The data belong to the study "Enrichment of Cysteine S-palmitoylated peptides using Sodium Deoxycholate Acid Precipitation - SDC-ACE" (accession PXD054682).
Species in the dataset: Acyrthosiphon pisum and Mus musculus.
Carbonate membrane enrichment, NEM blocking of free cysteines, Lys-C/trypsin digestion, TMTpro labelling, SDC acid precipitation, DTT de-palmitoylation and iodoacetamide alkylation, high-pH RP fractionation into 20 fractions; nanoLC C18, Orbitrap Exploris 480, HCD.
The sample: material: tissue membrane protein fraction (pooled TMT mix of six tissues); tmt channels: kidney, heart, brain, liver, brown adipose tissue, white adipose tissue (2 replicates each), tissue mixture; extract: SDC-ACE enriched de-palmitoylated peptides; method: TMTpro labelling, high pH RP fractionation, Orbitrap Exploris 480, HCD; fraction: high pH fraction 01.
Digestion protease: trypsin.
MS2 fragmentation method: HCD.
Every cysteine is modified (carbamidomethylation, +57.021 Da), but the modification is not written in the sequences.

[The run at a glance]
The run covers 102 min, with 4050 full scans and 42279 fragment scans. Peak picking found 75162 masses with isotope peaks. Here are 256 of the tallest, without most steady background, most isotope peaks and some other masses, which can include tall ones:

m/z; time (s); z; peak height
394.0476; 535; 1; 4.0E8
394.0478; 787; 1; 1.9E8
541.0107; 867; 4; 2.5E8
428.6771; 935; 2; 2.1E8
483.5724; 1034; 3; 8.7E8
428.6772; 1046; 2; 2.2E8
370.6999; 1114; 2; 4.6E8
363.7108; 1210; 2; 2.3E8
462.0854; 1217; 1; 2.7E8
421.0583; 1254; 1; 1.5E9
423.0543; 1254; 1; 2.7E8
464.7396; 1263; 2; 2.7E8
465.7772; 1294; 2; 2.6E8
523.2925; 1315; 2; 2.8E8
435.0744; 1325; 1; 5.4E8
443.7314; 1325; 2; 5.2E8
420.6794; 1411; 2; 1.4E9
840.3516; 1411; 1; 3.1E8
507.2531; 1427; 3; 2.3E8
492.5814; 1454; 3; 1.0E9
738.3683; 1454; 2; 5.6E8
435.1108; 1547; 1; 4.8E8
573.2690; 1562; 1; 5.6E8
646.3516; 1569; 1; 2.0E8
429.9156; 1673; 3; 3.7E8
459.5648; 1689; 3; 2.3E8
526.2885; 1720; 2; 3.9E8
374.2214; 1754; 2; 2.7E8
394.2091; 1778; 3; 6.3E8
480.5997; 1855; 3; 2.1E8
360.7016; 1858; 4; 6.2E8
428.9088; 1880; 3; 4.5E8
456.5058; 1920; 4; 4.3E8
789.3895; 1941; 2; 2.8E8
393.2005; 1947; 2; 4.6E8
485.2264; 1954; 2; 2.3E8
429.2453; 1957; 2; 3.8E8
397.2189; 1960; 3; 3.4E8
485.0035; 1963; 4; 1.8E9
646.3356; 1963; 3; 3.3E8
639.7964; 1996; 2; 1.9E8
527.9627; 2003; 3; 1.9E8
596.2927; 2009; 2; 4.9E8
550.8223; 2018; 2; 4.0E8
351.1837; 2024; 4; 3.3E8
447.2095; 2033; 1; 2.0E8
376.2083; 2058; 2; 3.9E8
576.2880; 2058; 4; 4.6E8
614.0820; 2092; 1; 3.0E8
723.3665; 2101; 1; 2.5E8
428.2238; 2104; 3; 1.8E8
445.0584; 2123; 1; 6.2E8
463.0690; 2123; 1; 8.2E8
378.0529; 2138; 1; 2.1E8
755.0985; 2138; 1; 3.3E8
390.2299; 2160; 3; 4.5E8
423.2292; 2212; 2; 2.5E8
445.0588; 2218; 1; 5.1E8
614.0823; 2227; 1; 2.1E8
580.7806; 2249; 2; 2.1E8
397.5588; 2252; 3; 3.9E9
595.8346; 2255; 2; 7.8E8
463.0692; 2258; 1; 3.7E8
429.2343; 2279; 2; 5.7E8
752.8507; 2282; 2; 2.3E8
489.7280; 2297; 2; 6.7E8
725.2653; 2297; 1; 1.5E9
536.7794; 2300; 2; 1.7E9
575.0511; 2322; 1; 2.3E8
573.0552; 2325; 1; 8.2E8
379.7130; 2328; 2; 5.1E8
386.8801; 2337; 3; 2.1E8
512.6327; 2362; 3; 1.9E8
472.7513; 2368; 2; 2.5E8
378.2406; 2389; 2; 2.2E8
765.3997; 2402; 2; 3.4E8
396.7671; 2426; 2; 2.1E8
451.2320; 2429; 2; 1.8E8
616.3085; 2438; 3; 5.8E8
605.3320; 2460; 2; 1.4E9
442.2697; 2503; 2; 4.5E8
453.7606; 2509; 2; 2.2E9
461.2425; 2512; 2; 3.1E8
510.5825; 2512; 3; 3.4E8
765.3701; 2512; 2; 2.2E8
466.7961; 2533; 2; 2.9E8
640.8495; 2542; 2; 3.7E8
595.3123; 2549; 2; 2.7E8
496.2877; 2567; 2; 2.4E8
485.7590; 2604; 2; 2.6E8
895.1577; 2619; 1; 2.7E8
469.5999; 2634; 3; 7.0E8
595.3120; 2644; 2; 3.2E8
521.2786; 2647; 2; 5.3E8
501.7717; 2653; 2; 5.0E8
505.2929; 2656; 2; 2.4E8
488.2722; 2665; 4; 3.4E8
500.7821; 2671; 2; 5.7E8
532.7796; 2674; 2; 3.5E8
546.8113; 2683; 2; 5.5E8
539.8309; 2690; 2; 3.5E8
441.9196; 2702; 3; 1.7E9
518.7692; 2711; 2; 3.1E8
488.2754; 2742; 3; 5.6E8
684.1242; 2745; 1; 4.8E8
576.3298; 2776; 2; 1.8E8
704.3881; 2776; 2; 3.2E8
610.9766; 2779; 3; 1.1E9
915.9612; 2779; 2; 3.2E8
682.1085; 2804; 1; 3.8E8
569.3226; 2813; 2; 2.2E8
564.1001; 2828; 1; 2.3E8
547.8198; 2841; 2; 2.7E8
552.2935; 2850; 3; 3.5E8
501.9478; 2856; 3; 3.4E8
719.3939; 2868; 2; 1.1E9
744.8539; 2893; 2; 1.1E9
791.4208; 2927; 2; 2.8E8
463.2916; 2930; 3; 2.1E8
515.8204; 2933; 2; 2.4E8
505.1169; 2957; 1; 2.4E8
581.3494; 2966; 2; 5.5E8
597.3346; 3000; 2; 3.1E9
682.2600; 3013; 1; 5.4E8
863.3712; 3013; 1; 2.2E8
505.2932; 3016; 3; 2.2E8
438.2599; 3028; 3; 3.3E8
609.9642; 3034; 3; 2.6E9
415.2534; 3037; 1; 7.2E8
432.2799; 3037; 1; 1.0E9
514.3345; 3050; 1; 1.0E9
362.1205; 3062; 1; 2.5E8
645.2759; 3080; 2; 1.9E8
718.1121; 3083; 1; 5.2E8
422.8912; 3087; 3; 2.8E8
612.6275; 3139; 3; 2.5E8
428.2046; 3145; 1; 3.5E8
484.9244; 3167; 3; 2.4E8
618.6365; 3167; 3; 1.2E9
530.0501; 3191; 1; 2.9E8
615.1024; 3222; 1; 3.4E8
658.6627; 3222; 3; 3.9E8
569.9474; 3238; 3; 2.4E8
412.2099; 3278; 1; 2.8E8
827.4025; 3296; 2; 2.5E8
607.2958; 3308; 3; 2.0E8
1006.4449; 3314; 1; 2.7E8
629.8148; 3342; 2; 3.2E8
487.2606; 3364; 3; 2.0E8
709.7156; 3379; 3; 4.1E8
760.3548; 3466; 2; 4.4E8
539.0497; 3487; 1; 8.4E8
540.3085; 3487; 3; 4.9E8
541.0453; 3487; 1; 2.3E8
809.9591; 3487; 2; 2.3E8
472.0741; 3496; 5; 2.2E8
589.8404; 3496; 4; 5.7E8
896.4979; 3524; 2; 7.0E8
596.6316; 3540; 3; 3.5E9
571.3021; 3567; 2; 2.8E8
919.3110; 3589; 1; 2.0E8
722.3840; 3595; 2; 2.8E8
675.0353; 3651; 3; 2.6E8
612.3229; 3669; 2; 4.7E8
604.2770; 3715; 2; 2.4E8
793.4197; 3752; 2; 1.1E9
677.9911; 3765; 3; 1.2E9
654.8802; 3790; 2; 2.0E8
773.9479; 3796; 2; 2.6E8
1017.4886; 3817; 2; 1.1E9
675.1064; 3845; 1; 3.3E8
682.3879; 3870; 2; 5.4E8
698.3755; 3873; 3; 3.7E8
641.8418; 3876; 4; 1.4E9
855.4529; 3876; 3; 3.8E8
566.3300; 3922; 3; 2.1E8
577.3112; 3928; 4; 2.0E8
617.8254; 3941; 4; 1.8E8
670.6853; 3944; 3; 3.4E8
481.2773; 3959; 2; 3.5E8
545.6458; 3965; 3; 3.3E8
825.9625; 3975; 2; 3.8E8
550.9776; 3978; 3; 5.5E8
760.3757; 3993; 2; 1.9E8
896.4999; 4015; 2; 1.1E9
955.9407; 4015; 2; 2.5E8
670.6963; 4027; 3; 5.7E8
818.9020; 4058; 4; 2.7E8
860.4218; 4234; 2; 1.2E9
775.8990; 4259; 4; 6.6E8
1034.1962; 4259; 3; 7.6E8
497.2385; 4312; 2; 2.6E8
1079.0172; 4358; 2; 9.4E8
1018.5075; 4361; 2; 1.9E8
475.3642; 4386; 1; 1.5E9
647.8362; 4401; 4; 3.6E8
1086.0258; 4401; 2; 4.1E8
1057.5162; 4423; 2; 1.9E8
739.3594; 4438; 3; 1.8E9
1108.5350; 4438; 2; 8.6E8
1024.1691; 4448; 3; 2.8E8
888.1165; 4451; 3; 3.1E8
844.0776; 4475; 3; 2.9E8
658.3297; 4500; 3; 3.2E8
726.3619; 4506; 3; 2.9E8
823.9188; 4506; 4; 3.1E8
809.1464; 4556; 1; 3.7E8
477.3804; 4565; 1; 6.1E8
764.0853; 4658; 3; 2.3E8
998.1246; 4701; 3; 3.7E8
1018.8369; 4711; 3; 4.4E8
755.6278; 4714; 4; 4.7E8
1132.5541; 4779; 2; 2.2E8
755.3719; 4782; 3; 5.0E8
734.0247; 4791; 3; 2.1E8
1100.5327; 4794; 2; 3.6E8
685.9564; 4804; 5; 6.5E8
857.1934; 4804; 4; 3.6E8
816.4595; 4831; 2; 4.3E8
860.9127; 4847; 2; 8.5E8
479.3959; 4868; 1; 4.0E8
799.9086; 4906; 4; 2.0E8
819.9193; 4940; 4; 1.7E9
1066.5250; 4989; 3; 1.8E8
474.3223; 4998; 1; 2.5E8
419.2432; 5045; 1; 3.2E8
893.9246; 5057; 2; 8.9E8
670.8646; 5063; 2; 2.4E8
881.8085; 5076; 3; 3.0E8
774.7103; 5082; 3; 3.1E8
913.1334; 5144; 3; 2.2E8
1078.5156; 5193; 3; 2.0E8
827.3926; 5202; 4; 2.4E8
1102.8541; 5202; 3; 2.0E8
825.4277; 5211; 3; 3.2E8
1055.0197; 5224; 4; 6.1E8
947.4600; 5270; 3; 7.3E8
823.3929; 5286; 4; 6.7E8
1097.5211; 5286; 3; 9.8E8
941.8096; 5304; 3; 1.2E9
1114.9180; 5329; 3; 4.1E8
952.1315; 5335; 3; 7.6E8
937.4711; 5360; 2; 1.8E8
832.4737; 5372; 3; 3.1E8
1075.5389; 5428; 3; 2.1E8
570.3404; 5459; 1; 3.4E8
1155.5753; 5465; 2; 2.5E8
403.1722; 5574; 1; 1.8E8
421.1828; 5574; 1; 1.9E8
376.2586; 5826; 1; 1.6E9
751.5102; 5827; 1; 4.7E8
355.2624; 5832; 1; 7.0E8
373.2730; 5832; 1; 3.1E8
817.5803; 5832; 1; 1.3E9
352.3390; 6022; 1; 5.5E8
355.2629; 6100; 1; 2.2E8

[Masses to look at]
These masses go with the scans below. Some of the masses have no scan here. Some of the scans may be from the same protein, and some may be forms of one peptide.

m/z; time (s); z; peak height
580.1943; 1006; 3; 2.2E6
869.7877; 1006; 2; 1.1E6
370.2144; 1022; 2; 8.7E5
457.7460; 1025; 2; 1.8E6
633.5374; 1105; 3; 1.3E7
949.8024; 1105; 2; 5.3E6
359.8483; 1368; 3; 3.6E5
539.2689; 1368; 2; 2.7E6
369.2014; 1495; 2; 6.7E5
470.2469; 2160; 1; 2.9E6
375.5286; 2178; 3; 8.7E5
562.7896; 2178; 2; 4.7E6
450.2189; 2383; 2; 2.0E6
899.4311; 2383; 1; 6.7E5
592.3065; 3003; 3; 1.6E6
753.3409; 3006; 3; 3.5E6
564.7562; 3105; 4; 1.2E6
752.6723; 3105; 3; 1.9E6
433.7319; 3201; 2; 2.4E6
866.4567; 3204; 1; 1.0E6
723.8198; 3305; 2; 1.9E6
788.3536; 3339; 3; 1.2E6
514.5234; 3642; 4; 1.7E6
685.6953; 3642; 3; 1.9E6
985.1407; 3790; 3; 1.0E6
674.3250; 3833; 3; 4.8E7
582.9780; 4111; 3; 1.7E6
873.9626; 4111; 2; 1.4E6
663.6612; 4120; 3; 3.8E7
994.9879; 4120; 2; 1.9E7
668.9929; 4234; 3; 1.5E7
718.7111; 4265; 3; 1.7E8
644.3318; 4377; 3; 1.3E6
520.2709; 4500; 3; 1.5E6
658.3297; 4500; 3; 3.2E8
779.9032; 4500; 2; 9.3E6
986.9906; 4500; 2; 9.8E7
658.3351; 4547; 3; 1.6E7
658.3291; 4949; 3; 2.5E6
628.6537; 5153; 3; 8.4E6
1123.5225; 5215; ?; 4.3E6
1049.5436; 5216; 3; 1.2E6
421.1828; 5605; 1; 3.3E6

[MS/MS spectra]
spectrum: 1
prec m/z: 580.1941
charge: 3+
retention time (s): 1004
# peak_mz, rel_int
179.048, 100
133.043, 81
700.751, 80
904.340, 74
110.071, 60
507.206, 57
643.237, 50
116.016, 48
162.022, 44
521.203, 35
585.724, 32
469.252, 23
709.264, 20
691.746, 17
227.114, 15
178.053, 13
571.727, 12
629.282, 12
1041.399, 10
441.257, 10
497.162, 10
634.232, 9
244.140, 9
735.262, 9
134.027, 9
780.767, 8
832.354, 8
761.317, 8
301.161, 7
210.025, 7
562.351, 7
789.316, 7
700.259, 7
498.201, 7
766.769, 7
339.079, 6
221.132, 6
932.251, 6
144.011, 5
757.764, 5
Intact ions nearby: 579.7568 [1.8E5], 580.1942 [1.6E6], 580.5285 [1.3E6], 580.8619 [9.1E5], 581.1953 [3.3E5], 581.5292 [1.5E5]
Matches:
1. SRGPACCDHEDDCC - 99%
Protein: KPRP N-terminal and LCE C-terminal like protein (Kplce, G5E8Z3)
Matched peaks:
179.048	y1
339.079	y2
244.140	b2
301.161	b3
469.252	b5
629.282	b6
789.316	b7
904.340	b8
1041.399	b9
521.203	b9(2+)
585.724	b10(2+)
643.237	b11(2+)
700.751	b12(2+)
780.767	b13(2+)
932.251	y7-H2O
227.114	b2-NH3
634.232	b11-H2O(2+)
691.746	b12-H2O(2+)
441.257	a5
761.317	a7
497.162	int. DHED
110.071	imm(H)
133.043	imm(C(cam))

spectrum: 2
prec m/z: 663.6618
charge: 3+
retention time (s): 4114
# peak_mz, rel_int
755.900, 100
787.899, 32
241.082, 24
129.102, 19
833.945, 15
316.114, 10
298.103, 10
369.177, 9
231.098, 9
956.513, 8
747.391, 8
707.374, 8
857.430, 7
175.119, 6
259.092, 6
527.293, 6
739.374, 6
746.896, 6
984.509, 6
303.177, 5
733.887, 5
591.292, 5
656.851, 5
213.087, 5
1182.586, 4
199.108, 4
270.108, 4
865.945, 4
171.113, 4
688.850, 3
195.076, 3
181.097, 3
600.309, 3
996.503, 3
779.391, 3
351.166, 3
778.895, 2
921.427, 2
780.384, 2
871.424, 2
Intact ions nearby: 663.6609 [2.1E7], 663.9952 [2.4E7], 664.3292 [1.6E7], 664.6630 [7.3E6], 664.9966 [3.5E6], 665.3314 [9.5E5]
Matches:
1. EEGVPTLWRGCIPTM[+15.9949]AR - 99%
Protein: Mitochondrial 2-oxoglutarate/malate carrier protein (Slc25a11, Q9CR62)
Matched peaks:
175.119	y1
591.292	y5
921.427	y8
688.850	y11(2+)
739.374	y12(2+)
787.899	y13(2+)
865.945	y15(2+)
259.092	b2
316.114	b3
527.293	y5-CH4SO
656.851	y11-CH4SO(2+)
707.374	y12-CH4SO(2+)
755.900	y13-CH4SO(2+)
778.895	y13-H2O(2+)
779.391	y13-NH3(2+)
833.945	y15-CH4SO(2+)
857.430	y15-NH3(2+)
241.082	b2-H2O
298.103	b3-H2O
231.098	a2

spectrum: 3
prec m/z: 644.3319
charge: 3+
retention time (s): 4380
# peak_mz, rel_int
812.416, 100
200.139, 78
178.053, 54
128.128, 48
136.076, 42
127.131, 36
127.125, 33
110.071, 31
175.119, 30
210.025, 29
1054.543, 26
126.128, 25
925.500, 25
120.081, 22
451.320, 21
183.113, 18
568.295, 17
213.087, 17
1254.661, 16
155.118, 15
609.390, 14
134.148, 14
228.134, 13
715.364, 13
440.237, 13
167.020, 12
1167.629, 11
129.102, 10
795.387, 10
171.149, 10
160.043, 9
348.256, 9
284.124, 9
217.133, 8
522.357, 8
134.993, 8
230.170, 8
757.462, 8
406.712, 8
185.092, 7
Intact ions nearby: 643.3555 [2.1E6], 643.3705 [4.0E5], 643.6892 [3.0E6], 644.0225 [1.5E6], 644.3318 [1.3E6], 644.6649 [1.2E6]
Matches:
1. NLYGTQSLELPFQGAHR - 99%
Protein: Myelin-associated glycoprotein (Mag, P20917)
Matched peaks:
175.119	y1
440.237	y4
568.295	y5
715.364	y6
812.416	y7
406.712	y7(2+)
925.500	y8
1054.543	y9
1167.629	y10
1254.661	y11
228.134	b2
795.387	y7-NH3
200.139	a2
110.071	imm(H)
120.081	imm(F)
136.076	imm(Y)

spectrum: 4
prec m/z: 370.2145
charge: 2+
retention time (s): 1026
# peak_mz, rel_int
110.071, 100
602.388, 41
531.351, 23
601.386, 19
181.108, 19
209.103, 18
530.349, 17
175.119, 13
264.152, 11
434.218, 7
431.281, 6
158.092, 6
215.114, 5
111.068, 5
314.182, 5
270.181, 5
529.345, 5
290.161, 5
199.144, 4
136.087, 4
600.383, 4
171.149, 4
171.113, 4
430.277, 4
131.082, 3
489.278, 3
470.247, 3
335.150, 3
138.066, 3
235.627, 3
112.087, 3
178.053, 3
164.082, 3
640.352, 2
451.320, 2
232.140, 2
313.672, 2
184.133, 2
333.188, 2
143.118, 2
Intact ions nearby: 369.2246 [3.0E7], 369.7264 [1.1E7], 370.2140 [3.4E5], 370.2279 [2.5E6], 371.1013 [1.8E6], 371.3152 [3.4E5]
Matches:
1. VGLHTGR - 70%
2. another sequence or form - 30%
Protein: Adenylate cyclase type 1 (Adcy1, O88444), if the peptide is right
Matched peaks:
175.119	y1
232.140	y2
333.188	y3
470.247	y4
235.627	y4(2+)
640.352	y6
270.181	b3
158.092	y1-NH3
215.114	y2-NH3
110.071	imm(H)
112.087	imm(R-NH3)

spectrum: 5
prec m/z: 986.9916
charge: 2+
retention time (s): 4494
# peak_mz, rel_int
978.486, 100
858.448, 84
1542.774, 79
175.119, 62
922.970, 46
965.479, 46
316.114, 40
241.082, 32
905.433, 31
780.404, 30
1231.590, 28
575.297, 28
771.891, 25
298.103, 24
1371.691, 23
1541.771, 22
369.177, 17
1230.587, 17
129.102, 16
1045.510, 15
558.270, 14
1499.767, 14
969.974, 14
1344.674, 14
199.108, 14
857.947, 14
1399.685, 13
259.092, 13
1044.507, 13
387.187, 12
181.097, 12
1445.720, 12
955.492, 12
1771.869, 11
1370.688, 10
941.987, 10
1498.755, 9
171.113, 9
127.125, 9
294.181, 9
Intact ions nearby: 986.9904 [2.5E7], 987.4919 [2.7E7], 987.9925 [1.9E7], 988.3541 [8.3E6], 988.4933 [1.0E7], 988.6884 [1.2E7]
Compared with scan 2, this peptide measures about 15.99 Da lighter. Recurring here: that scan's b2, b3 and y1. Moved by the same mass, divided by the ion's charge: scan 2's y5 to 575.297, y8 to 905.433, y15(2+) to 857.947.
Matches:
1. EEGVPTLWRGCIPTMAR - 90%
Protein: Mitochondrial 2-oxoglutarate/malate carrier protein (Slc25a11, Q9CR62)
Matched peaks:
175.119	y1
575.297	y5
905.433	y8
857.947	y15(2+)
259.092	b2
316.114	b3
558.270	y5-NH3
1044.507	y9-NH3
1230.587	y10-NH3
1541.771	y13-NH3
241.082	b2-H2O
298.103	b3-H2O
171.113	int. PT-CO
181.097	int. PT-H2O
199.108	int. PT
1045.510	y9-NH3 iso1

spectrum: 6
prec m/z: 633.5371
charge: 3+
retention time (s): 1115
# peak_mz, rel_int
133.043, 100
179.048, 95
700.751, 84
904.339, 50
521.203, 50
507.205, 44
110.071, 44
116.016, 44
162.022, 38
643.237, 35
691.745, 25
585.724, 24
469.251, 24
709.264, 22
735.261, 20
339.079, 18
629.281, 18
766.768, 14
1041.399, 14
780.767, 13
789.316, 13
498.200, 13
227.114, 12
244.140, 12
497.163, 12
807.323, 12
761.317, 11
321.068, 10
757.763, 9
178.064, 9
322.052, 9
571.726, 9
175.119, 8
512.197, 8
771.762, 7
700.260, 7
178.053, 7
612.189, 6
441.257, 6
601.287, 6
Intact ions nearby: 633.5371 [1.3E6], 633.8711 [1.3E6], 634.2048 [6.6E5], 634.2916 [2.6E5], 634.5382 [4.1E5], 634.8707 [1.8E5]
Compared with scan 1, this peptide measures about 160.03 Da heavier. Shared peaks include scan 1's b9, b9(2+), b10(2+), b11(2+), b12(2+), b13(2+), y1 and y2.
Matches:
1. SRGPACCDHEDDCCC - 99%
Protein: KPRP N-terminal and LCE C-terminal like protein (Kplce, G5E8Z3)
Matched peaks:
179.048	y1
339.079	y2
244.140	b2
469.251	b5
629.281	b6
789.316	b7
904.339	b8
1041.399	b9
521.203	b9(2+)
585.724	b10(2+)
643.237	b11(2+)
700.751	b12(2+)
780.767	b13(2+)
321.068	y2-H2O
227.114	b2-NH3
512.197	b9-H2O(2+)
691.745	b12-H2O(2+)
771.762	b13-H2O(2+)
441.257	a5
601.287	a6
761.317	a7
497.163	int. DHED
110.071	imm(H)
133.043	imm(C(cam))

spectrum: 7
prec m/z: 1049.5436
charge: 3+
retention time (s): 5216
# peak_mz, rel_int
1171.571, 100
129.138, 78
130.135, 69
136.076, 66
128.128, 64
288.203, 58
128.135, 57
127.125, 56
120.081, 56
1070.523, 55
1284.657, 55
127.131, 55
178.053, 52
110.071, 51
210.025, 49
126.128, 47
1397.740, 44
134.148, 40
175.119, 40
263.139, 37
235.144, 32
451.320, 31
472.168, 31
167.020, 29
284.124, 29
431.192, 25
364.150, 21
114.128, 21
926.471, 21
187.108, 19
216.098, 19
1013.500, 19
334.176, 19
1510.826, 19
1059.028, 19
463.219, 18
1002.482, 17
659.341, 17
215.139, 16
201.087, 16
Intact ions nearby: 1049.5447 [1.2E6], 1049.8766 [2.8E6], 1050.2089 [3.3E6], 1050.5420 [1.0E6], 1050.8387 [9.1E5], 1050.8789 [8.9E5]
Matches:
1. VYAELTVSQQSPGEFLLITGSGSELHDLR - 90%
Protein: Dimethylglycine dehydrogenase, mitochondrial (Dmgdh, Q9DBT9)
Matched peaks:
175.119	y1
288.203	y2
926.471	y8
1013.500	y9
1070.523	y10
1171.571	y11
1284.657	y12
1397.740	y13
1510.826	y14
263.139	b2
334.176	b3
463.219	b4
659.341	b6-H2O
235.144	a2
187.108	int. VS
201.087	int. AE
215.139	int. LT
216.098	int. SQ
284.124	int. PGE
364.150	int. YAE
431.192	int. SQQS
110.071	imm(H)
120.081	imm(F)
136.076	imm(Y)

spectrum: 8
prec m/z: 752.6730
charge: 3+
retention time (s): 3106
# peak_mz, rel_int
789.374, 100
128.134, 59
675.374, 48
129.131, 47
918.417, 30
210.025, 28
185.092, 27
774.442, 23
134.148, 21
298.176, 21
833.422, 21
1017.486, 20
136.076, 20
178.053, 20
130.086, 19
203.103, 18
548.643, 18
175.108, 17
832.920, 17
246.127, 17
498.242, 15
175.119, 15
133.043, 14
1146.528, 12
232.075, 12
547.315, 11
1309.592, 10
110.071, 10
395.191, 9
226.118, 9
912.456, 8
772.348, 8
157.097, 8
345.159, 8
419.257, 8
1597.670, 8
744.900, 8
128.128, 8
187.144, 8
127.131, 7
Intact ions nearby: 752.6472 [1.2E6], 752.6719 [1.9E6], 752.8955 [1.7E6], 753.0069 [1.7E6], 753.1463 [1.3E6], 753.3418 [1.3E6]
Matches:
1. TTLACLN[+0.9840]GDYEVEPGHGHER - 85%
2. another sequence or form - 15%
Protein: Adenylate cyclase type 1 (Adcy1, O88444)
Matched peaks:
175.119	y1
498.242	y4
789.374	y7
395.191	y7(2+)
918.417	y8
1017.486	y9
1146.528	y10
1309.592	y11
203.103	b2
772.348	y7-NH3
185.092	b2-H2O
298.176	b3-H2O
175.108	a2
232.075	int. AC
345.159	int. LAC
110.071	imm(H)
133.043	imm(C(cam))
136.076	imm(Y)

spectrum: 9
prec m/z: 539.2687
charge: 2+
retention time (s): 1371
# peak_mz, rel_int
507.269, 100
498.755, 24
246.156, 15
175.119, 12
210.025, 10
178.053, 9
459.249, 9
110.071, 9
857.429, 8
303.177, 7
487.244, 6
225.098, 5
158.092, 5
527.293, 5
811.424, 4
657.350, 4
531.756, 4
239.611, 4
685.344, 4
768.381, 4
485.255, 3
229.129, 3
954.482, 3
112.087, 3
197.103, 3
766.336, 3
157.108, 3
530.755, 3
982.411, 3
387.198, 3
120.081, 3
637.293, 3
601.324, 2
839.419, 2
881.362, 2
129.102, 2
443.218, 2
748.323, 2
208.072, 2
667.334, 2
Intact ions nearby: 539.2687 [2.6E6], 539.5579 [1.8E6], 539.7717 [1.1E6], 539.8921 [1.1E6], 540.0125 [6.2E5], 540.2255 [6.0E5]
Matches:
1. RGCIPTM[+15.9949]AR - 98%
Protein: Mitochondrial 2-oxoglutarate/malate carrier protein (Slc25a11, Q9CR62)
Matched peaks:
175.119	y1
246.156	y2
487.244	b4
685.344	b6
157.108	y1-H2O
158.092	y1-NH3
229.129	y2-NH3
527.293	y5-CH4SO
857.429	y8-CH4SO
197.103	b2-NH3
667.334	b6-H2O
768.381	b7-CH4SO
839.419	b8-CH4SO
459.249	a4
657.350	a6
507.269	prec-CH4SO(2+)
530.755	prec-NH3(2+)
112.087	imm(R-NH3)

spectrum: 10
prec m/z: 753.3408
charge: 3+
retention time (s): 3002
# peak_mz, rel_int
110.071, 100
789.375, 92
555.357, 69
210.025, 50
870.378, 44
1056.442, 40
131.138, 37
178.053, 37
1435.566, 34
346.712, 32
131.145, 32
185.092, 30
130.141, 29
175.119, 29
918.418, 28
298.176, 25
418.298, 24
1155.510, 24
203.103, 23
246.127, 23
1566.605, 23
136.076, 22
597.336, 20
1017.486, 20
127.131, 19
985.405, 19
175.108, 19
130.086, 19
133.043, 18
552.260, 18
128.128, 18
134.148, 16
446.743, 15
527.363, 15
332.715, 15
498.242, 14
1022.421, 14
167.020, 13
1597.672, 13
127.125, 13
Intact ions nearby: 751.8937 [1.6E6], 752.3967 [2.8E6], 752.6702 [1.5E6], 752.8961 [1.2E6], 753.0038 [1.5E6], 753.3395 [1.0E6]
Matches:
1. TTLACLN[+0.9840]GDYEVEPGHGHER selected as M+2 - 90%
Protein: Adenylate cyclase type 1 (Adcy1, O88444)
Matched peaks:
175.119	y1
498.242	y4
789.375	y7
918.418	y8
1017.486	y9
203.103	b2
185.092	b2-H2O
298.176	b3-H2O
175.108	a2
110.071	imm(H)
133.043	imm(C(cam))
136.076	imm(Y)

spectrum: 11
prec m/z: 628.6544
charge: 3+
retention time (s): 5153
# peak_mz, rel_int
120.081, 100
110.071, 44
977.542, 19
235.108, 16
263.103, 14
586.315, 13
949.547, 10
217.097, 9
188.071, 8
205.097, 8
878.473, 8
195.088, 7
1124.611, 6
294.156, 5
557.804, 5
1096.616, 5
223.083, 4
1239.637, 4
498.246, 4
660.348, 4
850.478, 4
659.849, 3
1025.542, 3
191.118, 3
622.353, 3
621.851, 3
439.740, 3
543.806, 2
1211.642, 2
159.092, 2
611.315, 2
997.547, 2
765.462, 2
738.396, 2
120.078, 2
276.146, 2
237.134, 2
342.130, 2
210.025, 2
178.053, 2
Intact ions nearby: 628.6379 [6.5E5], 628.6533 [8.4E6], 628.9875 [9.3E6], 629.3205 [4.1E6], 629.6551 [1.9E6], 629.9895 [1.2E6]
Matches:
1. FDFPDELRPAVVHGVW - 55%
2. another sequence or form - 45%
Protein: Myelin-associated glycoprotein (Mag, P20917), if the peptide is right
Matched peaks:
205.097	y1
498.246	y4
263.103	b2
235.108	a2
195.088	int. HG
237.134	int. VH
294.156	int. VHG
342.130	int. PDE
611.315	int. PDELR
110.071	imm(H)
120.081	imm(F)
159.092	imm(W)

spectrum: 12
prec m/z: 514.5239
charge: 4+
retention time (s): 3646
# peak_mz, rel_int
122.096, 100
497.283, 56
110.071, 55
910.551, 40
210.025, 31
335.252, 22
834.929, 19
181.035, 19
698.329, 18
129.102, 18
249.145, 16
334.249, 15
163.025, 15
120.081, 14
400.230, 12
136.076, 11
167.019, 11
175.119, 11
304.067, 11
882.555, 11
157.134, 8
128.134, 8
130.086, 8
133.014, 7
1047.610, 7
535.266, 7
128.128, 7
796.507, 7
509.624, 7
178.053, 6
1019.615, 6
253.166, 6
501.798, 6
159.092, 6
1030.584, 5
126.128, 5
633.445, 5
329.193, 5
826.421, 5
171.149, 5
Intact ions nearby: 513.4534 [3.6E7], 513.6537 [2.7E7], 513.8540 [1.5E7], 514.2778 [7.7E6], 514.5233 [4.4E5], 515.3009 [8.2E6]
Matches:
1. LATTPVRVDEFKYQMTR - 90%
Protein: Dimethylglycine dehydrogenase, mitochondrial (Dmgdh, Q9DBT9)
Matched peaks:
175.119	y1
535.266	y4
698.329	y5
826.421	y6
834.929	y13(2+)
157.134	a2
120.081	imm(F)
136.076	imm(Y)

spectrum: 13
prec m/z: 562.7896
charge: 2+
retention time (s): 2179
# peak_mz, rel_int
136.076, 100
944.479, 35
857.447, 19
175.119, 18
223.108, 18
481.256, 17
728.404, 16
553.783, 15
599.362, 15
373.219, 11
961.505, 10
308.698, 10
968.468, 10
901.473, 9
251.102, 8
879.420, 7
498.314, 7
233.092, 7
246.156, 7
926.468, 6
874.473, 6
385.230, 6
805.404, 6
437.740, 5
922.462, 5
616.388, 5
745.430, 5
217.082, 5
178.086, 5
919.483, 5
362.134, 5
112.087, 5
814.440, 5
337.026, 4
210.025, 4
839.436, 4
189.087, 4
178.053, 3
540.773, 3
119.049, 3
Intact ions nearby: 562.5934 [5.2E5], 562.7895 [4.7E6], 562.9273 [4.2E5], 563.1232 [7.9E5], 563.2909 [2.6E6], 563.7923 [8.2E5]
Matches:
1. YSEETLRAR - 99%
Protein: MICOS complex subunit Mic60 (Immt, Q8CAQ8)
Matched peaks:
175.119	y1
246.156	y2
616.388	y5
308.698	y5(2+)
745.430	y6
373.219	y6(2+)
874.473	y7
437.740	y7(2+)
961.505	y8
481.256	y8(2+)
251.102	b2
879.420	b7
385.230	y3-NH3
498.314	y4-NH3
599.362	y5-NH3
728.404	y6-NH3
857.447	y7-NH3
944.479	y8-NH3
233.092	b2-H2O
362.134	b3-H2O
223.108	a2
553.783	prec-H2O(2+)
189.087	int. SE-CO
217.082	int. SE
112.087	imm(R-NH3)
136.076	imm(Y)

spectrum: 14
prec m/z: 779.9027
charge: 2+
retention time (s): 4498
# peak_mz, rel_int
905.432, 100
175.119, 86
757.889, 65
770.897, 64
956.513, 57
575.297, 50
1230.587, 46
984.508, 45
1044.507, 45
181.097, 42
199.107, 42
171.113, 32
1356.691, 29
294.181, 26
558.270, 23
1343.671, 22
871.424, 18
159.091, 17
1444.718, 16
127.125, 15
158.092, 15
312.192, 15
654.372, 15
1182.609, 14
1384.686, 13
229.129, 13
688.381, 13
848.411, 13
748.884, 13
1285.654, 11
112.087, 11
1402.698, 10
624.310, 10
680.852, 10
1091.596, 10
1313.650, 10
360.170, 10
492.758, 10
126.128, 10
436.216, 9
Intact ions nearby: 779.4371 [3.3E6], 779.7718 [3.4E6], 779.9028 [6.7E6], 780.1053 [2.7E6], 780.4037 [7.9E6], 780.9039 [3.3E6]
Against scan 5, this peptide measures about 414.18 Da lighter. The two peak together, so the shorter may have broken off the longer in the ion source. The peaks in common include scan 5's y1, y5 and y8.
Matches:
1. PTLWRGCIPTMAR - 99%
Protein: Mitochondrial 2-oxoglutarate/malate carrier protein (Slc25a11, Q9CR62)
Matched peaks:
175.119	y1
575.297	y5
688.381	y6
848.411	y7
905.432	y8
624.310	y10(2+)
680.852	y11(2+)
199.107	b2
312.192	b3
654.372	b5
871.424	b7
436.216	b7(2+)
984.508	b8
492.758	b8(2+)
1182.609	b10
1313.650	b11
1384.686	b12
158.092	y1-NH3
229.129	y2-NH3
360.170	y3-NH3
558.270	y5-NH3
1044.507	y9-NH3
1230.587	y10-NH3
1343.671	y11-NH3
1444.718	y12-NH3
181.097	b2-H2O
294.181	b3-H2O
171.113	a2
956.513	a8
1285.654	a11
1356.691	a12
770.897	prec-H2O(2+)
112.087	imm(R-NH3)
159.091	imm(W)

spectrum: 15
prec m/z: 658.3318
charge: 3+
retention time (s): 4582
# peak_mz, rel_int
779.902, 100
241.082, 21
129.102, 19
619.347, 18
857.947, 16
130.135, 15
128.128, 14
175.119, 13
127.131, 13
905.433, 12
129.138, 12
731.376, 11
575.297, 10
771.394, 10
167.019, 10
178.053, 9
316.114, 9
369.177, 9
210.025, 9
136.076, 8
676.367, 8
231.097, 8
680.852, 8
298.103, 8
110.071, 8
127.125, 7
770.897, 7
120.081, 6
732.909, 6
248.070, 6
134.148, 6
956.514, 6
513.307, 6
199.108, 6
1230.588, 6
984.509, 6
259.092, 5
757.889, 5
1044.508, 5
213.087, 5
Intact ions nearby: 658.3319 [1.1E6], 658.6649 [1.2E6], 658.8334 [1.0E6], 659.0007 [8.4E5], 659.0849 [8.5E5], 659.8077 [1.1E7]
The same neutral mass as scan 5, in a different charge state. Recurring here: scan 5's b2, b3, y1, y5, y8 and y15(2+).
Matches:
1. EEGVPTLWRGCIPTMAR - 99%
Protein: Mitochondrial 2-oxoglutarate/malate carrier protein (Slc25a11, Q9CR62)
Matched peaks:
175.119	y1
575.297	y5
905.433	y8
680.852	y11(2+)
731.376	y12(2+)
779.902	y13(2+)
857.947	y15(2+)
259.092	b2
316.114	b3
1044.508	y9-NH3
1230.588	y10-NH3
770.897	y13-H2O(2+)
771.394	y13-NH3(2+)
241.082	b2-H2O
298.103	b3-H2O
231.097	a2
199.108	int. PT

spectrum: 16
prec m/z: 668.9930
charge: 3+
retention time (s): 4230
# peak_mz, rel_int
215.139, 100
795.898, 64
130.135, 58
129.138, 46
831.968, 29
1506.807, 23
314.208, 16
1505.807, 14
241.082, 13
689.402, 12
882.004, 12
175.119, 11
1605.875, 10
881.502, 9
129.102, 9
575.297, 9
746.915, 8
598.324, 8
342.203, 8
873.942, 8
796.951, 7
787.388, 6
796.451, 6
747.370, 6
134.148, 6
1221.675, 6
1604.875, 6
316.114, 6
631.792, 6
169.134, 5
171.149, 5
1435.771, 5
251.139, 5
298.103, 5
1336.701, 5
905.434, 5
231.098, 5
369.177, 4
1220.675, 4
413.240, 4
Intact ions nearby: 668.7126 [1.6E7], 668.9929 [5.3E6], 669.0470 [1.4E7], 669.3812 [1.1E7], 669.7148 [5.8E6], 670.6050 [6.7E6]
Matches:
1. EEGVPTLW[+31.9898]RGCIPTMAR - 35%
2. another sequence or form - 65%
Protein: Mitochondrial 2-oxoglutarate/malate carrier protein (Slc25a11, Q9CR62), if the peptide is right
Matched peaks:
175.119	y1
575.297	y5
905.434	y8
747.370	y12(2+)
795.898	y13(2+)
873.942	y15(2+)
316.114	b3
631.792	y10-NH3(2+)
787.388	y13-NH3(2+)
241.082	b2-H2O
298.103	b3-H2O
231.098	a2

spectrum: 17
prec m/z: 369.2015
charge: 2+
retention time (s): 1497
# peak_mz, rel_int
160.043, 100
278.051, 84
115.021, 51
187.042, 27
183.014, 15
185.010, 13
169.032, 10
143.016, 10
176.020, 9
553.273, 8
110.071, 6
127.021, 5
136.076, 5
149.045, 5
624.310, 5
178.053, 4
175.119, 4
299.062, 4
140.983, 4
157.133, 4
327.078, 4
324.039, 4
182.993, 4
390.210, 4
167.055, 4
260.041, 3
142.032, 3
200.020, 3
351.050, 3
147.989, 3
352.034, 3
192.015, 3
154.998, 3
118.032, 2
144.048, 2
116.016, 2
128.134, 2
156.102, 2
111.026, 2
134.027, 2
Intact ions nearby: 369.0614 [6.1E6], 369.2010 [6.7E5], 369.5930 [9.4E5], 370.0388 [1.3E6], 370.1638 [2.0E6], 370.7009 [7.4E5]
Matches:
1. LAYGTGR - 90%
Protein: Protein DDI1 homolog 2 (Ddi2, A2ADY9)
Matched peaks:
175.119	y1
390.210	y4
553.273	y5
624.310	y6
157.133	a2
136.076	imm(Y)

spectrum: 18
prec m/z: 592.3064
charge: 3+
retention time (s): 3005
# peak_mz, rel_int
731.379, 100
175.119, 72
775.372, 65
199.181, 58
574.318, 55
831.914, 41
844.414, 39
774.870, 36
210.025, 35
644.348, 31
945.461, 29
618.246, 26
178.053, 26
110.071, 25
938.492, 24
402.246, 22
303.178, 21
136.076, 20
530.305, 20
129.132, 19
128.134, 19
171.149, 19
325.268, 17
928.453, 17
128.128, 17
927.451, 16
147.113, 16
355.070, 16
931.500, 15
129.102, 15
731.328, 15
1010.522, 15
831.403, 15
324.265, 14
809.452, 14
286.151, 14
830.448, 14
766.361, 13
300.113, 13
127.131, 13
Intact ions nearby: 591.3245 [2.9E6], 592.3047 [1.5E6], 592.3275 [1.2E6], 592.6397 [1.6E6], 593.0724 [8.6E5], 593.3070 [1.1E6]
Matches:
1. IICRWDTVSNQVQR - 99%
Protein: Regucalcin (Rgn, Q64374)
Matched peaks:
175.119	y1
303.178	y2
402.246	y3
530.305	y4
644.348	y5
731.379	y6
830.448	y7
931.500	y8
774.870	y12(2+)
844.414	b6
945.461	b7
286.151	y2-NH3
766.361	y12-NH3(2+)
927.451	b7-H2O
199.181	a2
618.246	int. CRWD
775.372	y12(2+) iso1
928.453	b7-H2O iso1

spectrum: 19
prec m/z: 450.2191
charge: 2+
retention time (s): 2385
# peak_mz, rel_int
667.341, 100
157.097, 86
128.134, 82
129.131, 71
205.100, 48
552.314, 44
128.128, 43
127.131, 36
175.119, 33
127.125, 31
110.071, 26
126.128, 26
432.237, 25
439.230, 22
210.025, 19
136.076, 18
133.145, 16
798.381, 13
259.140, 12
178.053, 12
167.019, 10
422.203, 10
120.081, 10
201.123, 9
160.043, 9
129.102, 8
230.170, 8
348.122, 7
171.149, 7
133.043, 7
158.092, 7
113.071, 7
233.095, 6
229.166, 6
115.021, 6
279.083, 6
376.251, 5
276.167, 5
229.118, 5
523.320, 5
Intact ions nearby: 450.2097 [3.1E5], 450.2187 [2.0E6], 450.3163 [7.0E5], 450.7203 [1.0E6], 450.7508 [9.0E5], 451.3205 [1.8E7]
Matches:
1. TMDIYTR - 99%
Protein: Sodium/glucose cotransporter 2 (Slc5a2, Q923I7)
Matched peaks:
175.119	y1
276.167	y2
439.230	y3
552.314	y4
667.341	y5
798.381	y6
233.095	b2
348.122	b3
158.092	y1-NH3
259.140	y2-NH3
422.203	y3-NH3
205.100	a2
136.076	imm(Y)

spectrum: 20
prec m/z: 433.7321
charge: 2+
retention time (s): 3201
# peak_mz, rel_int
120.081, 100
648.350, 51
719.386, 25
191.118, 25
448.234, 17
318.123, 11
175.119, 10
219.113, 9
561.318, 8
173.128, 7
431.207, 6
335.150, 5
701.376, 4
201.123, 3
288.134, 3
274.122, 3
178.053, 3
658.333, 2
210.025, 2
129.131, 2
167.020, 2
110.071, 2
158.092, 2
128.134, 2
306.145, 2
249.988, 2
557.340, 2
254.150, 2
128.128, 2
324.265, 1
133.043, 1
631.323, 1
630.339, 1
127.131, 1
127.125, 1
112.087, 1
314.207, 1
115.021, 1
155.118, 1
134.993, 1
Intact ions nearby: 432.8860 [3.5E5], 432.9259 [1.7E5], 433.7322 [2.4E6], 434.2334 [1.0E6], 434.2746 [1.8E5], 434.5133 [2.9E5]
Matches:
1. FASILCR - 99%
Protein: Non-lysosomal glucosylceramidase (Gba2, Q69ZF3)
Matched peaks:
175.119	y1
335.150	y2
448.234	y3
561.318	y4
648.350	y5
719.386	y6
219.113	b2
306.145	b3
158.092	y1-NH3
318.123	y2-NH3
431.207	y3-NH3
630.339	y5-H2O
631.323	y5-NH3
701.376	y6-H2O
288.134	b3-H2O
191.118	a2
173.128	int. SI-CO
201.123	int. SI
274.122	int. LC
314.207	int. SIL
112.087	imm(R-NH3)
120.081	imm(F)
133.043	imm(C(cam))

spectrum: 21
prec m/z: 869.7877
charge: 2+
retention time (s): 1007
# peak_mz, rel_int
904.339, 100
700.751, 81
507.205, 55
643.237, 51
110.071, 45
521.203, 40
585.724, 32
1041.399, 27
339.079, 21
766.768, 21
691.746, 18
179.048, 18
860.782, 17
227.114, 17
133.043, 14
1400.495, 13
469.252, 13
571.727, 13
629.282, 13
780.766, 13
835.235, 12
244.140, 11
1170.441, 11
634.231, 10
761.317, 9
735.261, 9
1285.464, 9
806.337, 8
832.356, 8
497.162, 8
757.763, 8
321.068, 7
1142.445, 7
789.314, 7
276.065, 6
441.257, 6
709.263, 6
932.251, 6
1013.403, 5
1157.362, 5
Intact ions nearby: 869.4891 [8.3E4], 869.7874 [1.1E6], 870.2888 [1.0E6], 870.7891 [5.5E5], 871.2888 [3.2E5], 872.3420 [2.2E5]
Same neutral mass as scan 1, in a different charge state and at about the same time. Recurring here: scan 1's b9, b9(2+), b10(2+), b11(2+), b12(2+), b13(2+), y1 and y2.
Matches:
1. SRGPACCDHEDDCC - 99%
Protein: KPRP N-terminal and LCE C-terminal like protein (Kplce, G5E8Z3)
Matched peaks:
179.048	y1
339.079	y2
835.235	y6
244.140	b2
469.252	b5
629.282	b6
789.314	b7
904.339	b8
1041.399	b9
521.203	b9(2+)
1170.441	b10
585.724	b10(2+)
1285.464	b11
643.237	b11(2+)
1400.495	b12
700.751	b12(2+)
780.766	b13(2+)
321.068	y2-H2O
932.251	y7-H2O
227.114	b2-NH3
634.231	b11-H2O(2+)
691.746	b12-H2O(2+)
441.257	a5
761.317	a7
1013.403	a9
1142.445	a10
860.782	prec-H2O(2+)
276.065	int. CD
497.162	int. DHED
110.071	imm(H)
133.043	imm(C(cam))

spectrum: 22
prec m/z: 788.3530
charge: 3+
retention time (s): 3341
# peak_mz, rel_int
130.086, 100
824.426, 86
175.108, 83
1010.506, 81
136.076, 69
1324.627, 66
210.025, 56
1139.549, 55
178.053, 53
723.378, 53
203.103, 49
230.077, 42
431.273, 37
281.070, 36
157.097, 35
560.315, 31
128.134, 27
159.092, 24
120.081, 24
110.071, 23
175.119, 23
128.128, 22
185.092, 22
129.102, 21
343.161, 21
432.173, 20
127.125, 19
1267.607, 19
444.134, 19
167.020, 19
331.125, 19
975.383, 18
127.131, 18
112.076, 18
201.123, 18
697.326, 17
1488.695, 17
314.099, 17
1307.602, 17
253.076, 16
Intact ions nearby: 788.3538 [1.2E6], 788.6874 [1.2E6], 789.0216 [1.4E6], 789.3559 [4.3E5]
Matches:
1. TTNDLEDSYGQEWTYEQRK - 99%
Protein: Sodium/potassium-transporting ATPase subunit alpha-2 (Atp1a2, Q6PIE5)
Matched peaks:
431.273	y3
560.315	y4
723.378	y5
824.426	y6
1010.506	y7
1139.549	y8
1267.607	y9
1324.627	y10
203.103	b2
432.173	b4
129.102	y1-H2O
130.086	y1-NH3
1307.602	y10-NH3
185.092	b2-H2O
175.108	a2
230.077	int. ND
331.125	int. TND
343.161	int. NDL
136.076	imm(Y)
159.092	imm(W)

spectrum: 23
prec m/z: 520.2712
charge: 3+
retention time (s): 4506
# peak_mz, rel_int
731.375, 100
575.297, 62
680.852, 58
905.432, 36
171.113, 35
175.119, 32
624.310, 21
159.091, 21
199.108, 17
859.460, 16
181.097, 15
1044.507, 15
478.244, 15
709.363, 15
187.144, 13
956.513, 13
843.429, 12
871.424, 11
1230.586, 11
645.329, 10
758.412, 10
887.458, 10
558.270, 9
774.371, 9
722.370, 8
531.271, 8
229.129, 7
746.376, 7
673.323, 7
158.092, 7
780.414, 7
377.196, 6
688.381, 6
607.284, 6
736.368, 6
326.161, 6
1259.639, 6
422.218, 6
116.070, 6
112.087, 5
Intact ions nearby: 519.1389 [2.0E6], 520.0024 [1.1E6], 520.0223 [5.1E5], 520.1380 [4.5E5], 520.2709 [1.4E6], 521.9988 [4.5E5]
Same neutral mass as scan 14, in a different charge state and at about the same time. Recurring here: scan 14's b2, b7, y1, y5, y6, y8, y10(2+) and y11(2+).
Matches:
1. PTLWRGCIPTMAR - 99%
Protein: Mitochondrial 2-oxoglutarate/malate carrier protein (Slc25a11, Q9CR62)
Matched peaks:
175.119	y1
377.196	y3
478.244	y4
575.297	y5
688.381	y6
905.432	y8
531.271	y9(2+)
624.310	y10(2+)
680.852	y11(2+)
731.375	y12(2+)
199.108	b2
871.424	b7
158.092	y1-NH3
229.129	y2-NH3
558.270	y5-NH3
1044.507	y9-NH3
1230.586	y10-NH3
722.370	y12-H2O(2+)
181.097	b2-H2O
171.113	a2
843.429	a7
112.087	imm(R-NH3)
159.091	imm(W)

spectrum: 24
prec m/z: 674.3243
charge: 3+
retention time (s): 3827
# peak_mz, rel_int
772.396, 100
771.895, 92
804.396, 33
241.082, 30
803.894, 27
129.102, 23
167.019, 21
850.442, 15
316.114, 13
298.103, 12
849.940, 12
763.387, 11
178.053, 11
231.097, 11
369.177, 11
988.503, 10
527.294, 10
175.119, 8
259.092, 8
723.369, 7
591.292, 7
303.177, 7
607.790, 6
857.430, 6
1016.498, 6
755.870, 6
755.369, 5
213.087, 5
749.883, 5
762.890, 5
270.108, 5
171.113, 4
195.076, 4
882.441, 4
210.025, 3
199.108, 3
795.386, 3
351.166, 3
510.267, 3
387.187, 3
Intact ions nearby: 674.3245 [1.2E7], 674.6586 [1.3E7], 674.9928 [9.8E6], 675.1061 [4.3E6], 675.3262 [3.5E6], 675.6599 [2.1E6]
Matches:
1. EEGVPTLW[+31.9898]RGCIPTM[+15.9949]AR - 35%
2. another sequence or form - 65%
Protein: Mitochondrial 2-oxoglutarate/malate carrier protein (Slc25a11, Q9CR62), if the peptide is right
Matched peaks:
175.119	y1
591.292	y5
755.369	y12(2+)
803.894	y13(2+)
259.092	b2
316.114	b3
527.294	y5-CH4SO
857.430	y8-CH4SO
723.369	y12-CH4SO(2+)
771.895	y13-CH4SO(2+)
795.386	y13-NH3(2+)
241.082	b2-H2O
298.103	b3-H2O
231.097	a2
755.870	y12(2+) iso1
772.396	y13-CH4SO(2+) iso1
804.396	y13(2+) iso1

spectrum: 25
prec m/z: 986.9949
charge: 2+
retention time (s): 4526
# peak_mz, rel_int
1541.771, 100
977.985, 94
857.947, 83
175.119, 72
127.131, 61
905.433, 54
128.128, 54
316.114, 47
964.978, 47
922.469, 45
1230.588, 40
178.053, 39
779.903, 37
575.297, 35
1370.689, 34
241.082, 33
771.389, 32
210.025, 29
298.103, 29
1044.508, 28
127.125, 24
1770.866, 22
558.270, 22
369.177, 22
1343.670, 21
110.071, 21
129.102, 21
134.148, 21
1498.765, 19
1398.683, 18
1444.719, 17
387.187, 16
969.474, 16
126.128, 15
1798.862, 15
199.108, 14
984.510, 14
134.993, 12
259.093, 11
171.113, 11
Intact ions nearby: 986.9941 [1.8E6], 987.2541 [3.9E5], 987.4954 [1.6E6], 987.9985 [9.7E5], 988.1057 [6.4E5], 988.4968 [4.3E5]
Same neutral mass as scan 15, in a different charge state. The peaks in common include scan 15's b2, b3, y1, y5, y8, y13(2+) and y15(2+).
Matches:
1. EEGVPTLWRGCIPTMAR - 90%
Protein: Mitochondrial 2-oxoglutarate/malate carrier protein (Slc25a11, Q9CR62)
Matched peaks:
175.119	y1
575.297	y5
905.433	y8
779.903	y13(2+)
857.947	y15(2+)
922.469	y16(2+)
259.093	b2
316.114	b3
1398.683	b12
1798.862	b16
558.270	y5-NH3
1044.508	y9-NH3
1230.588	y10-NH3
1343.670	y11-NH3
1444.719	y12-NH3
1541.771	y13-NH3
771.389	y13-NH3(2+)
241.082	b2-H2O
298.103	b3-H2O
1370.689	a12
1770.866	a16
977.985	prec-H2O(2+)
171.113	int. PT-CO
199.108	int. PT

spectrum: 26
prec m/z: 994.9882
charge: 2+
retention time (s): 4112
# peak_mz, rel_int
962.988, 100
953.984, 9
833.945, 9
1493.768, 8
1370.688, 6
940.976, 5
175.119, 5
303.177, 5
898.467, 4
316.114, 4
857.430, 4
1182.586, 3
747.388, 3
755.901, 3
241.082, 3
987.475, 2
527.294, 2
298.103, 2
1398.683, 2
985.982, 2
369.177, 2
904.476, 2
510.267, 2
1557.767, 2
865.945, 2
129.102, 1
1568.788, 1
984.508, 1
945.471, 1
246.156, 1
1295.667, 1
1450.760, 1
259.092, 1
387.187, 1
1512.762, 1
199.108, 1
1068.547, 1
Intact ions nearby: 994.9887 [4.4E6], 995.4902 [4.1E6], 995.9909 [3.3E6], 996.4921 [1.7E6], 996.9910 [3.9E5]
The same neutral mass as scan 2, in a different charge state and at about the same time. The peaks in common include scan 2's b2, b3, y1 and y15(2+).
Matches:
1. EEGVPTLWRGCIPTM[+15.9949]AR - 90%
Protein: Mitochondrial 2-oxoglutarate/malate carrier protein (Slc25a11, Q9CR62)
Matched peaks:
175.119	y1
246.156	y2
865.945	y15(2+)
259.092	b2
316.114	b3
1068.547	b9
1398.683	b12
527.294	y5-CH4SO
1557.767	y13-NH3
833.945	y15-CH4SO(2+)
857.430	y15-NH3(2+)
241.082	b2-H2O
298.103	b3-H2O
1370.688	a12
962.988	prec-CH4SO(2+)
985.982	prec-H2O(2+)

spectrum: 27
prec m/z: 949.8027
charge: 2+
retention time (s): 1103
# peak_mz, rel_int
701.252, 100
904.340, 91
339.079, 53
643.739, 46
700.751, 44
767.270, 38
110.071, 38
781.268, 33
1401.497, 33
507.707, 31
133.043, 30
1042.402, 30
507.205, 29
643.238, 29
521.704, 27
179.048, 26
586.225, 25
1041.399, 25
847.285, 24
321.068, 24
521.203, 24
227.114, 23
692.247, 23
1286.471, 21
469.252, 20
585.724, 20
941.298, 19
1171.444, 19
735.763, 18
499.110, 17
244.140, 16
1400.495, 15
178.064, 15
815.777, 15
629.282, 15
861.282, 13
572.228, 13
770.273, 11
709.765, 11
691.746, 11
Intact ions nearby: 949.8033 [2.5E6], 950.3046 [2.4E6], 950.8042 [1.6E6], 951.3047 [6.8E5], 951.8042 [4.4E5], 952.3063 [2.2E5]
The same neutral mass as scan 6, in a different charge state and at about the same time. The peaks in common include that scan's b8, b9, b9(2+), b10(2+), b11(2+), b12(2+), y1 and y2.
Matches:
1. SRGPACCDHEDDCCC - 99%
Protein: KPRP N-terminal and LCE C-terminal like protein (Kplce, G5E8Z3)
Matched peaks:
179.048	y1
339.079	y2
499.110	y3
244.140	b2
469.252	b5
629.282	b6
904.340	b8
1041.399	b9
521.203	b9(2+)
585.724	b10(2+)
643.238	b11(2+)
1400.495	b12
700.751	b12(2+)
321.068	y2-H2O
227.114	b2-NH3
691.746	b12-H2O(2+)
110.071	imm(H)
133.043	imm(C(cam))
521.704	b9(2+) iso1
586.225	b10(2+) iso1
1042.402	b9 iso1

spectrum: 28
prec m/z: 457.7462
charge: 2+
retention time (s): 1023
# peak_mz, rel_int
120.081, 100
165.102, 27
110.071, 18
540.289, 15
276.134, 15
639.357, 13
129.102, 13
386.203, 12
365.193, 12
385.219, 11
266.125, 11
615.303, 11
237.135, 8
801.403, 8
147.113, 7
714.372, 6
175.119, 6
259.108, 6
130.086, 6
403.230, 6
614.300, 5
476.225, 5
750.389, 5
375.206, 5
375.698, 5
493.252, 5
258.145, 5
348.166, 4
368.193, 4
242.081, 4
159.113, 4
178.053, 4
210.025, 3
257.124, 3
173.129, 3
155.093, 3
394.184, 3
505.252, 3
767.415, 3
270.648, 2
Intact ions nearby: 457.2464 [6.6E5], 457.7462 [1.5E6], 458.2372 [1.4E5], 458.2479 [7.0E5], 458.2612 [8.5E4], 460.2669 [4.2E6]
Matches:
1. FQVHQQK - 99%
Protein: Guanine nucleotide-exchange factor SEC12 (Preb, Q9WUQ2)
Matched peaks:
147.113	y1
403.230	y3
540.289	y4
270.648	y4(2+)
639.357	y5
767.415	y6
276.134	b2
375.206	b3
129.102	y1-H2O
130.086	y1-NH3
258.145	y2-NH3
385.219	y3-H2O
386.203	y3-NH3
750.389	y6-NH3
375.698	y6-NH3(2+)
259.108	b2-NH3
237.135	int. VH
257.124	int. QQ
266.125	int. HQ
365.193	int. QVH
394.184	int. HQQ
493.252	int. QVHQ
110.071	imm(H)
120.081	imm(F)

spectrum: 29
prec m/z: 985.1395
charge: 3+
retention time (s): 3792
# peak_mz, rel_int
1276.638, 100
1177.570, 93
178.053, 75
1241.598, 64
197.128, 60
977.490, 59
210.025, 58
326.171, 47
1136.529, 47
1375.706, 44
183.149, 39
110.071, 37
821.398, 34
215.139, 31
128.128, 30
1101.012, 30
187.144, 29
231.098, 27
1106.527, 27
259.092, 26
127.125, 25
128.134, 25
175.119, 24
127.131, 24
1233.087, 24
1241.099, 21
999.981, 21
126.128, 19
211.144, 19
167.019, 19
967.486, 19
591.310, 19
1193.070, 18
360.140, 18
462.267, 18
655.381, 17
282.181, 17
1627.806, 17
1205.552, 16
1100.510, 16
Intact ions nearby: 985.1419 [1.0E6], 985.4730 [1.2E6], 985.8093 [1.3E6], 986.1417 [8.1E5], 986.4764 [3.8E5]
Matches:
1. LTEEPLASDAANDNHVVAEGVTEESLSR - 90%
Protein: Tetratricopeptide repeat protein 39C (Ttc39c, Q8VE09)
Matched peaks:
175.119	y1
462.267	y4
591.310	y5
821.398	y7
977.490	y9
1106.527	y10
1177.570	y11
1276.638	y12
1375.706	y13
1100.510	y21(2+)
1241.099	y24(2+)
215.139	b2
197.128	b2-H2O
326.171	b3-H2O
187.144	a2
183.149	int. PL-CO
211.144	int. PL
231.098	int. TE
259.092	int. EE
282.181	int. PLA
360.140	int. TEE
110.071	imm(H)
1101.012	y21(2+) iso1

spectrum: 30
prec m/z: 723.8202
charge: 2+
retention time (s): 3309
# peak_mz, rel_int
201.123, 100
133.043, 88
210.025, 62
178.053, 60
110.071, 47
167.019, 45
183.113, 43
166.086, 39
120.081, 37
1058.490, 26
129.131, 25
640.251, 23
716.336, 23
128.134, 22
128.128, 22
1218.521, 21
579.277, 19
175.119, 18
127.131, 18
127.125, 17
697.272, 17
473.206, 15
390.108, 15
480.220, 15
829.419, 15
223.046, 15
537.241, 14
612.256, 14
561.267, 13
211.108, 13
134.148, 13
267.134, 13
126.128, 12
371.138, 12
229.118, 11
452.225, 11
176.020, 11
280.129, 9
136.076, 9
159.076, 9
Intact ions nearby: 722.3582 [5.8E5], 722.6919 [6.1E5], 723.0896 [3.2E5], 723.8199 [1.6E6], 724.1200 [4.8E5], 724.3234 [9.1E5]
Matches:
1. EVCGGDLHGPTGTF - 99%
Protein: Cubilin (Cubn, Q9JLB4)
Matched peaks:
166.086	y1
267.134	y2
579.277	y6
716.336	y7
829.419	y8
1058.490	y11
1218.521	y12
229.118	b2
561.267	y6-H2O
211.108	b2-H2O
371.138	b3-H2O
201.123	a2
390.108	int. CGGD
110.071	imm(H)
120.081	imm(F)
133.043	imm(C(cam))

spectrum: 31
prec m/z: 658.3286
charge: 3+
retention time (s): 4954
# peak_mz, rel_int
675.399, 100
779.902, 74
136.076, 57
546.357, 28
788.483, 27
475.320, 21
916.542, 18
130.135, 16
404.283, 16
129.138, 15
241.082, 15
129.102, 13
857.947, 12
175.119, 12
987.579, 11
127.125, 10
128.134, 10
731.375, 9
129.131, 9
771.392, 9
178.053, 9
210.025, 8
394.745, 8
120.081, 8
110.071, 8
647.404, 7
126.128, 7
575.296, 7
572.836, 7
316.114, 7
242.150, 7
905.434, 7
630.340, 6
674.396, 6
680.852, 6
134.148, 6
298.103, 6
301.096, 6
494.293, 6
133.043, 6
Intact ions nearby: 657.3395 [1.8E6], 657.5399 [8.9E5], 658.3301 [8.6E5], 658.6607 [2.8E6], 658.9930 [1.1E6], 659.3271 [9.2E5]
The same neutral mass as scan 5, in a different charge state, but 8 min later. The peaks in common include scan 5's b3, y1, y5, y8 and y15(2+).
Matches:
1. EEGVPTLWRGCIPTMAR - 99%
Protein: Mitochondrial 2-oxoglutarate/malate carrier protein (Slc25a11, Q9CR62)
Matched peaks:
175.119	y1
575.296	y5
905.434	y8
680.852	y11(2+)
731.375	y12(2+)
779.902	y13(2+)
857.947	y15(2+)
316.114	b3
771.392	y13-NH3(2+)
241.082	b2-H2O
298.103	b3-H2O
133.043	imm(C(cam))

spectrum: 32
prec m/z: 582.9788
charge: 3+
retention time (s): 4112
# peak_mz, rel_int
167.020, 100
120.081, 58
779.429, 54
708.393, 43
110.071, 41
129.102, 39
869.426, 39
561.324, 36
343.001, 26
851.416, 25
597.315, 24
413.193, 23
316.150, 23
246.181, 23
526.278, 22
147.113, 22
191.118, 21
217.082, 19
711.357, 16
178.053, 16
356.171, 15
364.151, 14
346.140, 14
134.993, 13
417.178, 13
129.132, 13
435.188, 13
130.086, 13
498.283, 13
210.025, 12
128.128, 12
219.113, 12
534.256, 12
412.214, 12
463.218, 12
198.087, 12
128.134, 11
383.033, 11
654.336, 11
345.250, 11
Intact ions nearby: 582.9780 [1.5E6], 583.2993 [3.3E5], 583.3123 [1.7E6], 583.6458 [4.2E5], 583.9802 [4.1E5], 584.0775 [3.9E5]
Matches:
1. AFHGLAGGTGVAFSEVVK - 99%
Protein: Xylulose kinase (Xylb, Q3TNA1)
Matched peaks:
147.113	y1
246.181	y2
345.250	y3
561.324	y5
708.393	y6
779.429	y7
219.113	b2
356.171	b3
413.193	b4
526.278	b5
597.315	b6
654.336	b7
711.357	b8
869.426	b10
129.102	y1-H2O
130.086	y1-NH3
851.416	b10-H2O
191.118	a2
498.283	a5
217.082	int. SE
316.150	int. SEV
346.140	int. FSE-H2O
364.151	int. FSE
435.188	int. AFSE
463.218	int. FSEV
110.071	imm(H)
120.081	imm(F)

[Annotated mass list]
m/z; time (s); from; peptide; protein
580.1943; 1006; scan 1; SRGPACCDHEDDCC; Kplce
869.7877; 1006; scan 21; SRGPACCDHEDDCC; Kplce
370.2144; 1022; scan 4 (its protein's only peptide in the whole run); VGLHTGR (uncertain); Adcy1, if the peptide is right (rests on one peptide)
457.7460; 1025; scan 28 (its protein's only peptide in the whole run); FQVHQQK; Preb (rests on one peptide)
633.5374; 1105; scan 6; SRGPACCDHEDDCCC; Kplce
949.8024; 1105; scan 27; SRGPACCDHEDDCCC; Kplce
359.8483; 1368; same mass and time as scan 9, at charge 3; RGCIPTM[+15.9949]AR; Slc25a11
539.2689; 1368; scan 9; RGCIPTM[+15.9949]AR; Slc25a11
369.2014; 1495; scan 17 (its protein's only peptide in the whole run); LAYGTGR; Ddi2 (rests on one peptide)
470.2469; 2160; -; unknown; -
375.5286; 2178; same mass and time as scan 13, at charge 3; YSEETLRAR; Immt
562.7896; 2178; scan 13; YSEETLRAR; Immt
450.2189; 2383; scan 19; TMDIYTR; Slc5a2
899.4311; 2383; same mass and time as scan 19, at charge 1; TMDIYTR; Slc5a2
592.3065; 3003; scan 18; IICRWDTVSNQVQR; Rgn
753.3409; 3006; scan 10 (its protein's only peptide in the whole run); TTLACLN[+0.9840]GDYEVEPGHGHER selected as M+2; Adcy1 (rests on one peptide)
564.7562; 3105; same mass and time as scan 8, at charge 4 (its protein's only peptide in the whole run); TTLACLN[+0.9840]GDYEVEPGHGHER; Adcy1 (rests on one peptide)
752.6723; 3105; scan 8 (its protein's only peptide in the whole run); TTLACLN[+0.9840]GDYEVEPGHGHER; Adcy1 (rests on one peptide)
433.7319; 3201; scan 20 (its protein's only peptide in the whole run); FASILCR; Gba2 (rests on one peptide)
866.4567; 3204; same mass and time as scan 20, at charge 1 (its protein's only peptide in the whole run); FASILCR; Gba2 (rests on one peptide)
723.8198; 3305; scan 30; EVCGGDLHGPTGTF; Cubn
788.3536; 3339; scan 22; TTNDLEDSYGQEWTYEQRK; Atp1a2
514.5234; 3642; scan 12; LATTPVRVDEFKYQMTR; Dmgdh
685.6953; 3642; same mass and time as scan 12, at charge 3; LATTPVRVDEFKYQMTR; Dmgdh
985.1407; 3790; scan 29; LTEEPLASDAANDNHVVAEGVTEESLSR; Ttc39c
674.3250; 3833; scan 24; EEGVPTLW[+31.9898]RGCIPTM[+15.9949]AR (only a guess); Slc25a11, if the peptide is right
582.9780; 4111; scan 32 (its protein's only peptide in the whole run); AFHGLAGGTGVAFSEVVK; Xylb (rests on one peptide)
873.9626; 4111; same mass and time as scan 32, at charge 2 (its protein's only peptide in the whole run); AFHGLAGGTGVAFSEVVK; Xylb (rests on one peptide)
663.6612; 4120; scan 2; EEGVPTLWRGCIPTM[+15.9949]AR; Slc25a11
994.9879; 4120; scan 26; EEGVPTLWRGCIPTM[+15.9949]AR; Slc25a11
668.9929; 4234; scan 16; EEGVPTLW[+31.9898]RGCIPTMAR (only a guess); Slc25a11, if the peptide is right
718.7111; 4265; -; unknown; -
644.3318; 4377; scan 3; NLYGTQSLELPFQGAHR; Mag
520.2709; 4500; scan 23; PTLWRGCIPTMAR; Slc25a11
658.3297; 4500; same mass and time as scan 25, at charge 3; EEGVPTLWRGCIPTMAR; Slc25a11
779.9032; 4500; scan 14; PTLWRGCIPTMAR; Slc25a11
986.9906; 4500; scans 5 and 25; EEGVPTLWRGCIPTMAR; Slc25a11
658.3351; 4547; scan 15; EEGVPTLWRGCIPTMAR; Slc25a11
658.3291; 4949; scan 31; EEGVPTLWRGCIPTMAR; Slc25a11
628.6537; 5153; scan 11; FDFPDELRPAVVHGVW (uncertain); Mag, if the peptide is right
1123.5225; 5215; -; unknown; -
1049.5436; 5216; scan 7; VYAELTVSQQSPGEFLLITGSGSELHDLR; Dmgdh
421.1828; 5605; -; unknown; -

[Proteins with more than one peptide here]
- Scans 1, 6, 21 and 27: 2 peptides of KPRP N-terminal and LCE C-terminal like protein (Kplce, G5E8Z3). These scans cover residues 266-280 of its 280 residues.
- Scans 2, 5, 9, 14, 15, 23, 25, 26 and 31: 3 peptides of Mitochondrial 2-oxoglutarate/malate carrier protein (Slc25a11, Q9CR62). These scans cover residues 174-190 of its 314 residues. Scans 16 and 24 may belong here too.
- Scans 7 and 12: 2 peptides of Dimethylglycine dehydrogenase, mitochondrial (Dmgdh, Q9DBT9). These scans cover residues 130-146 and 570-598 of its 869 residues.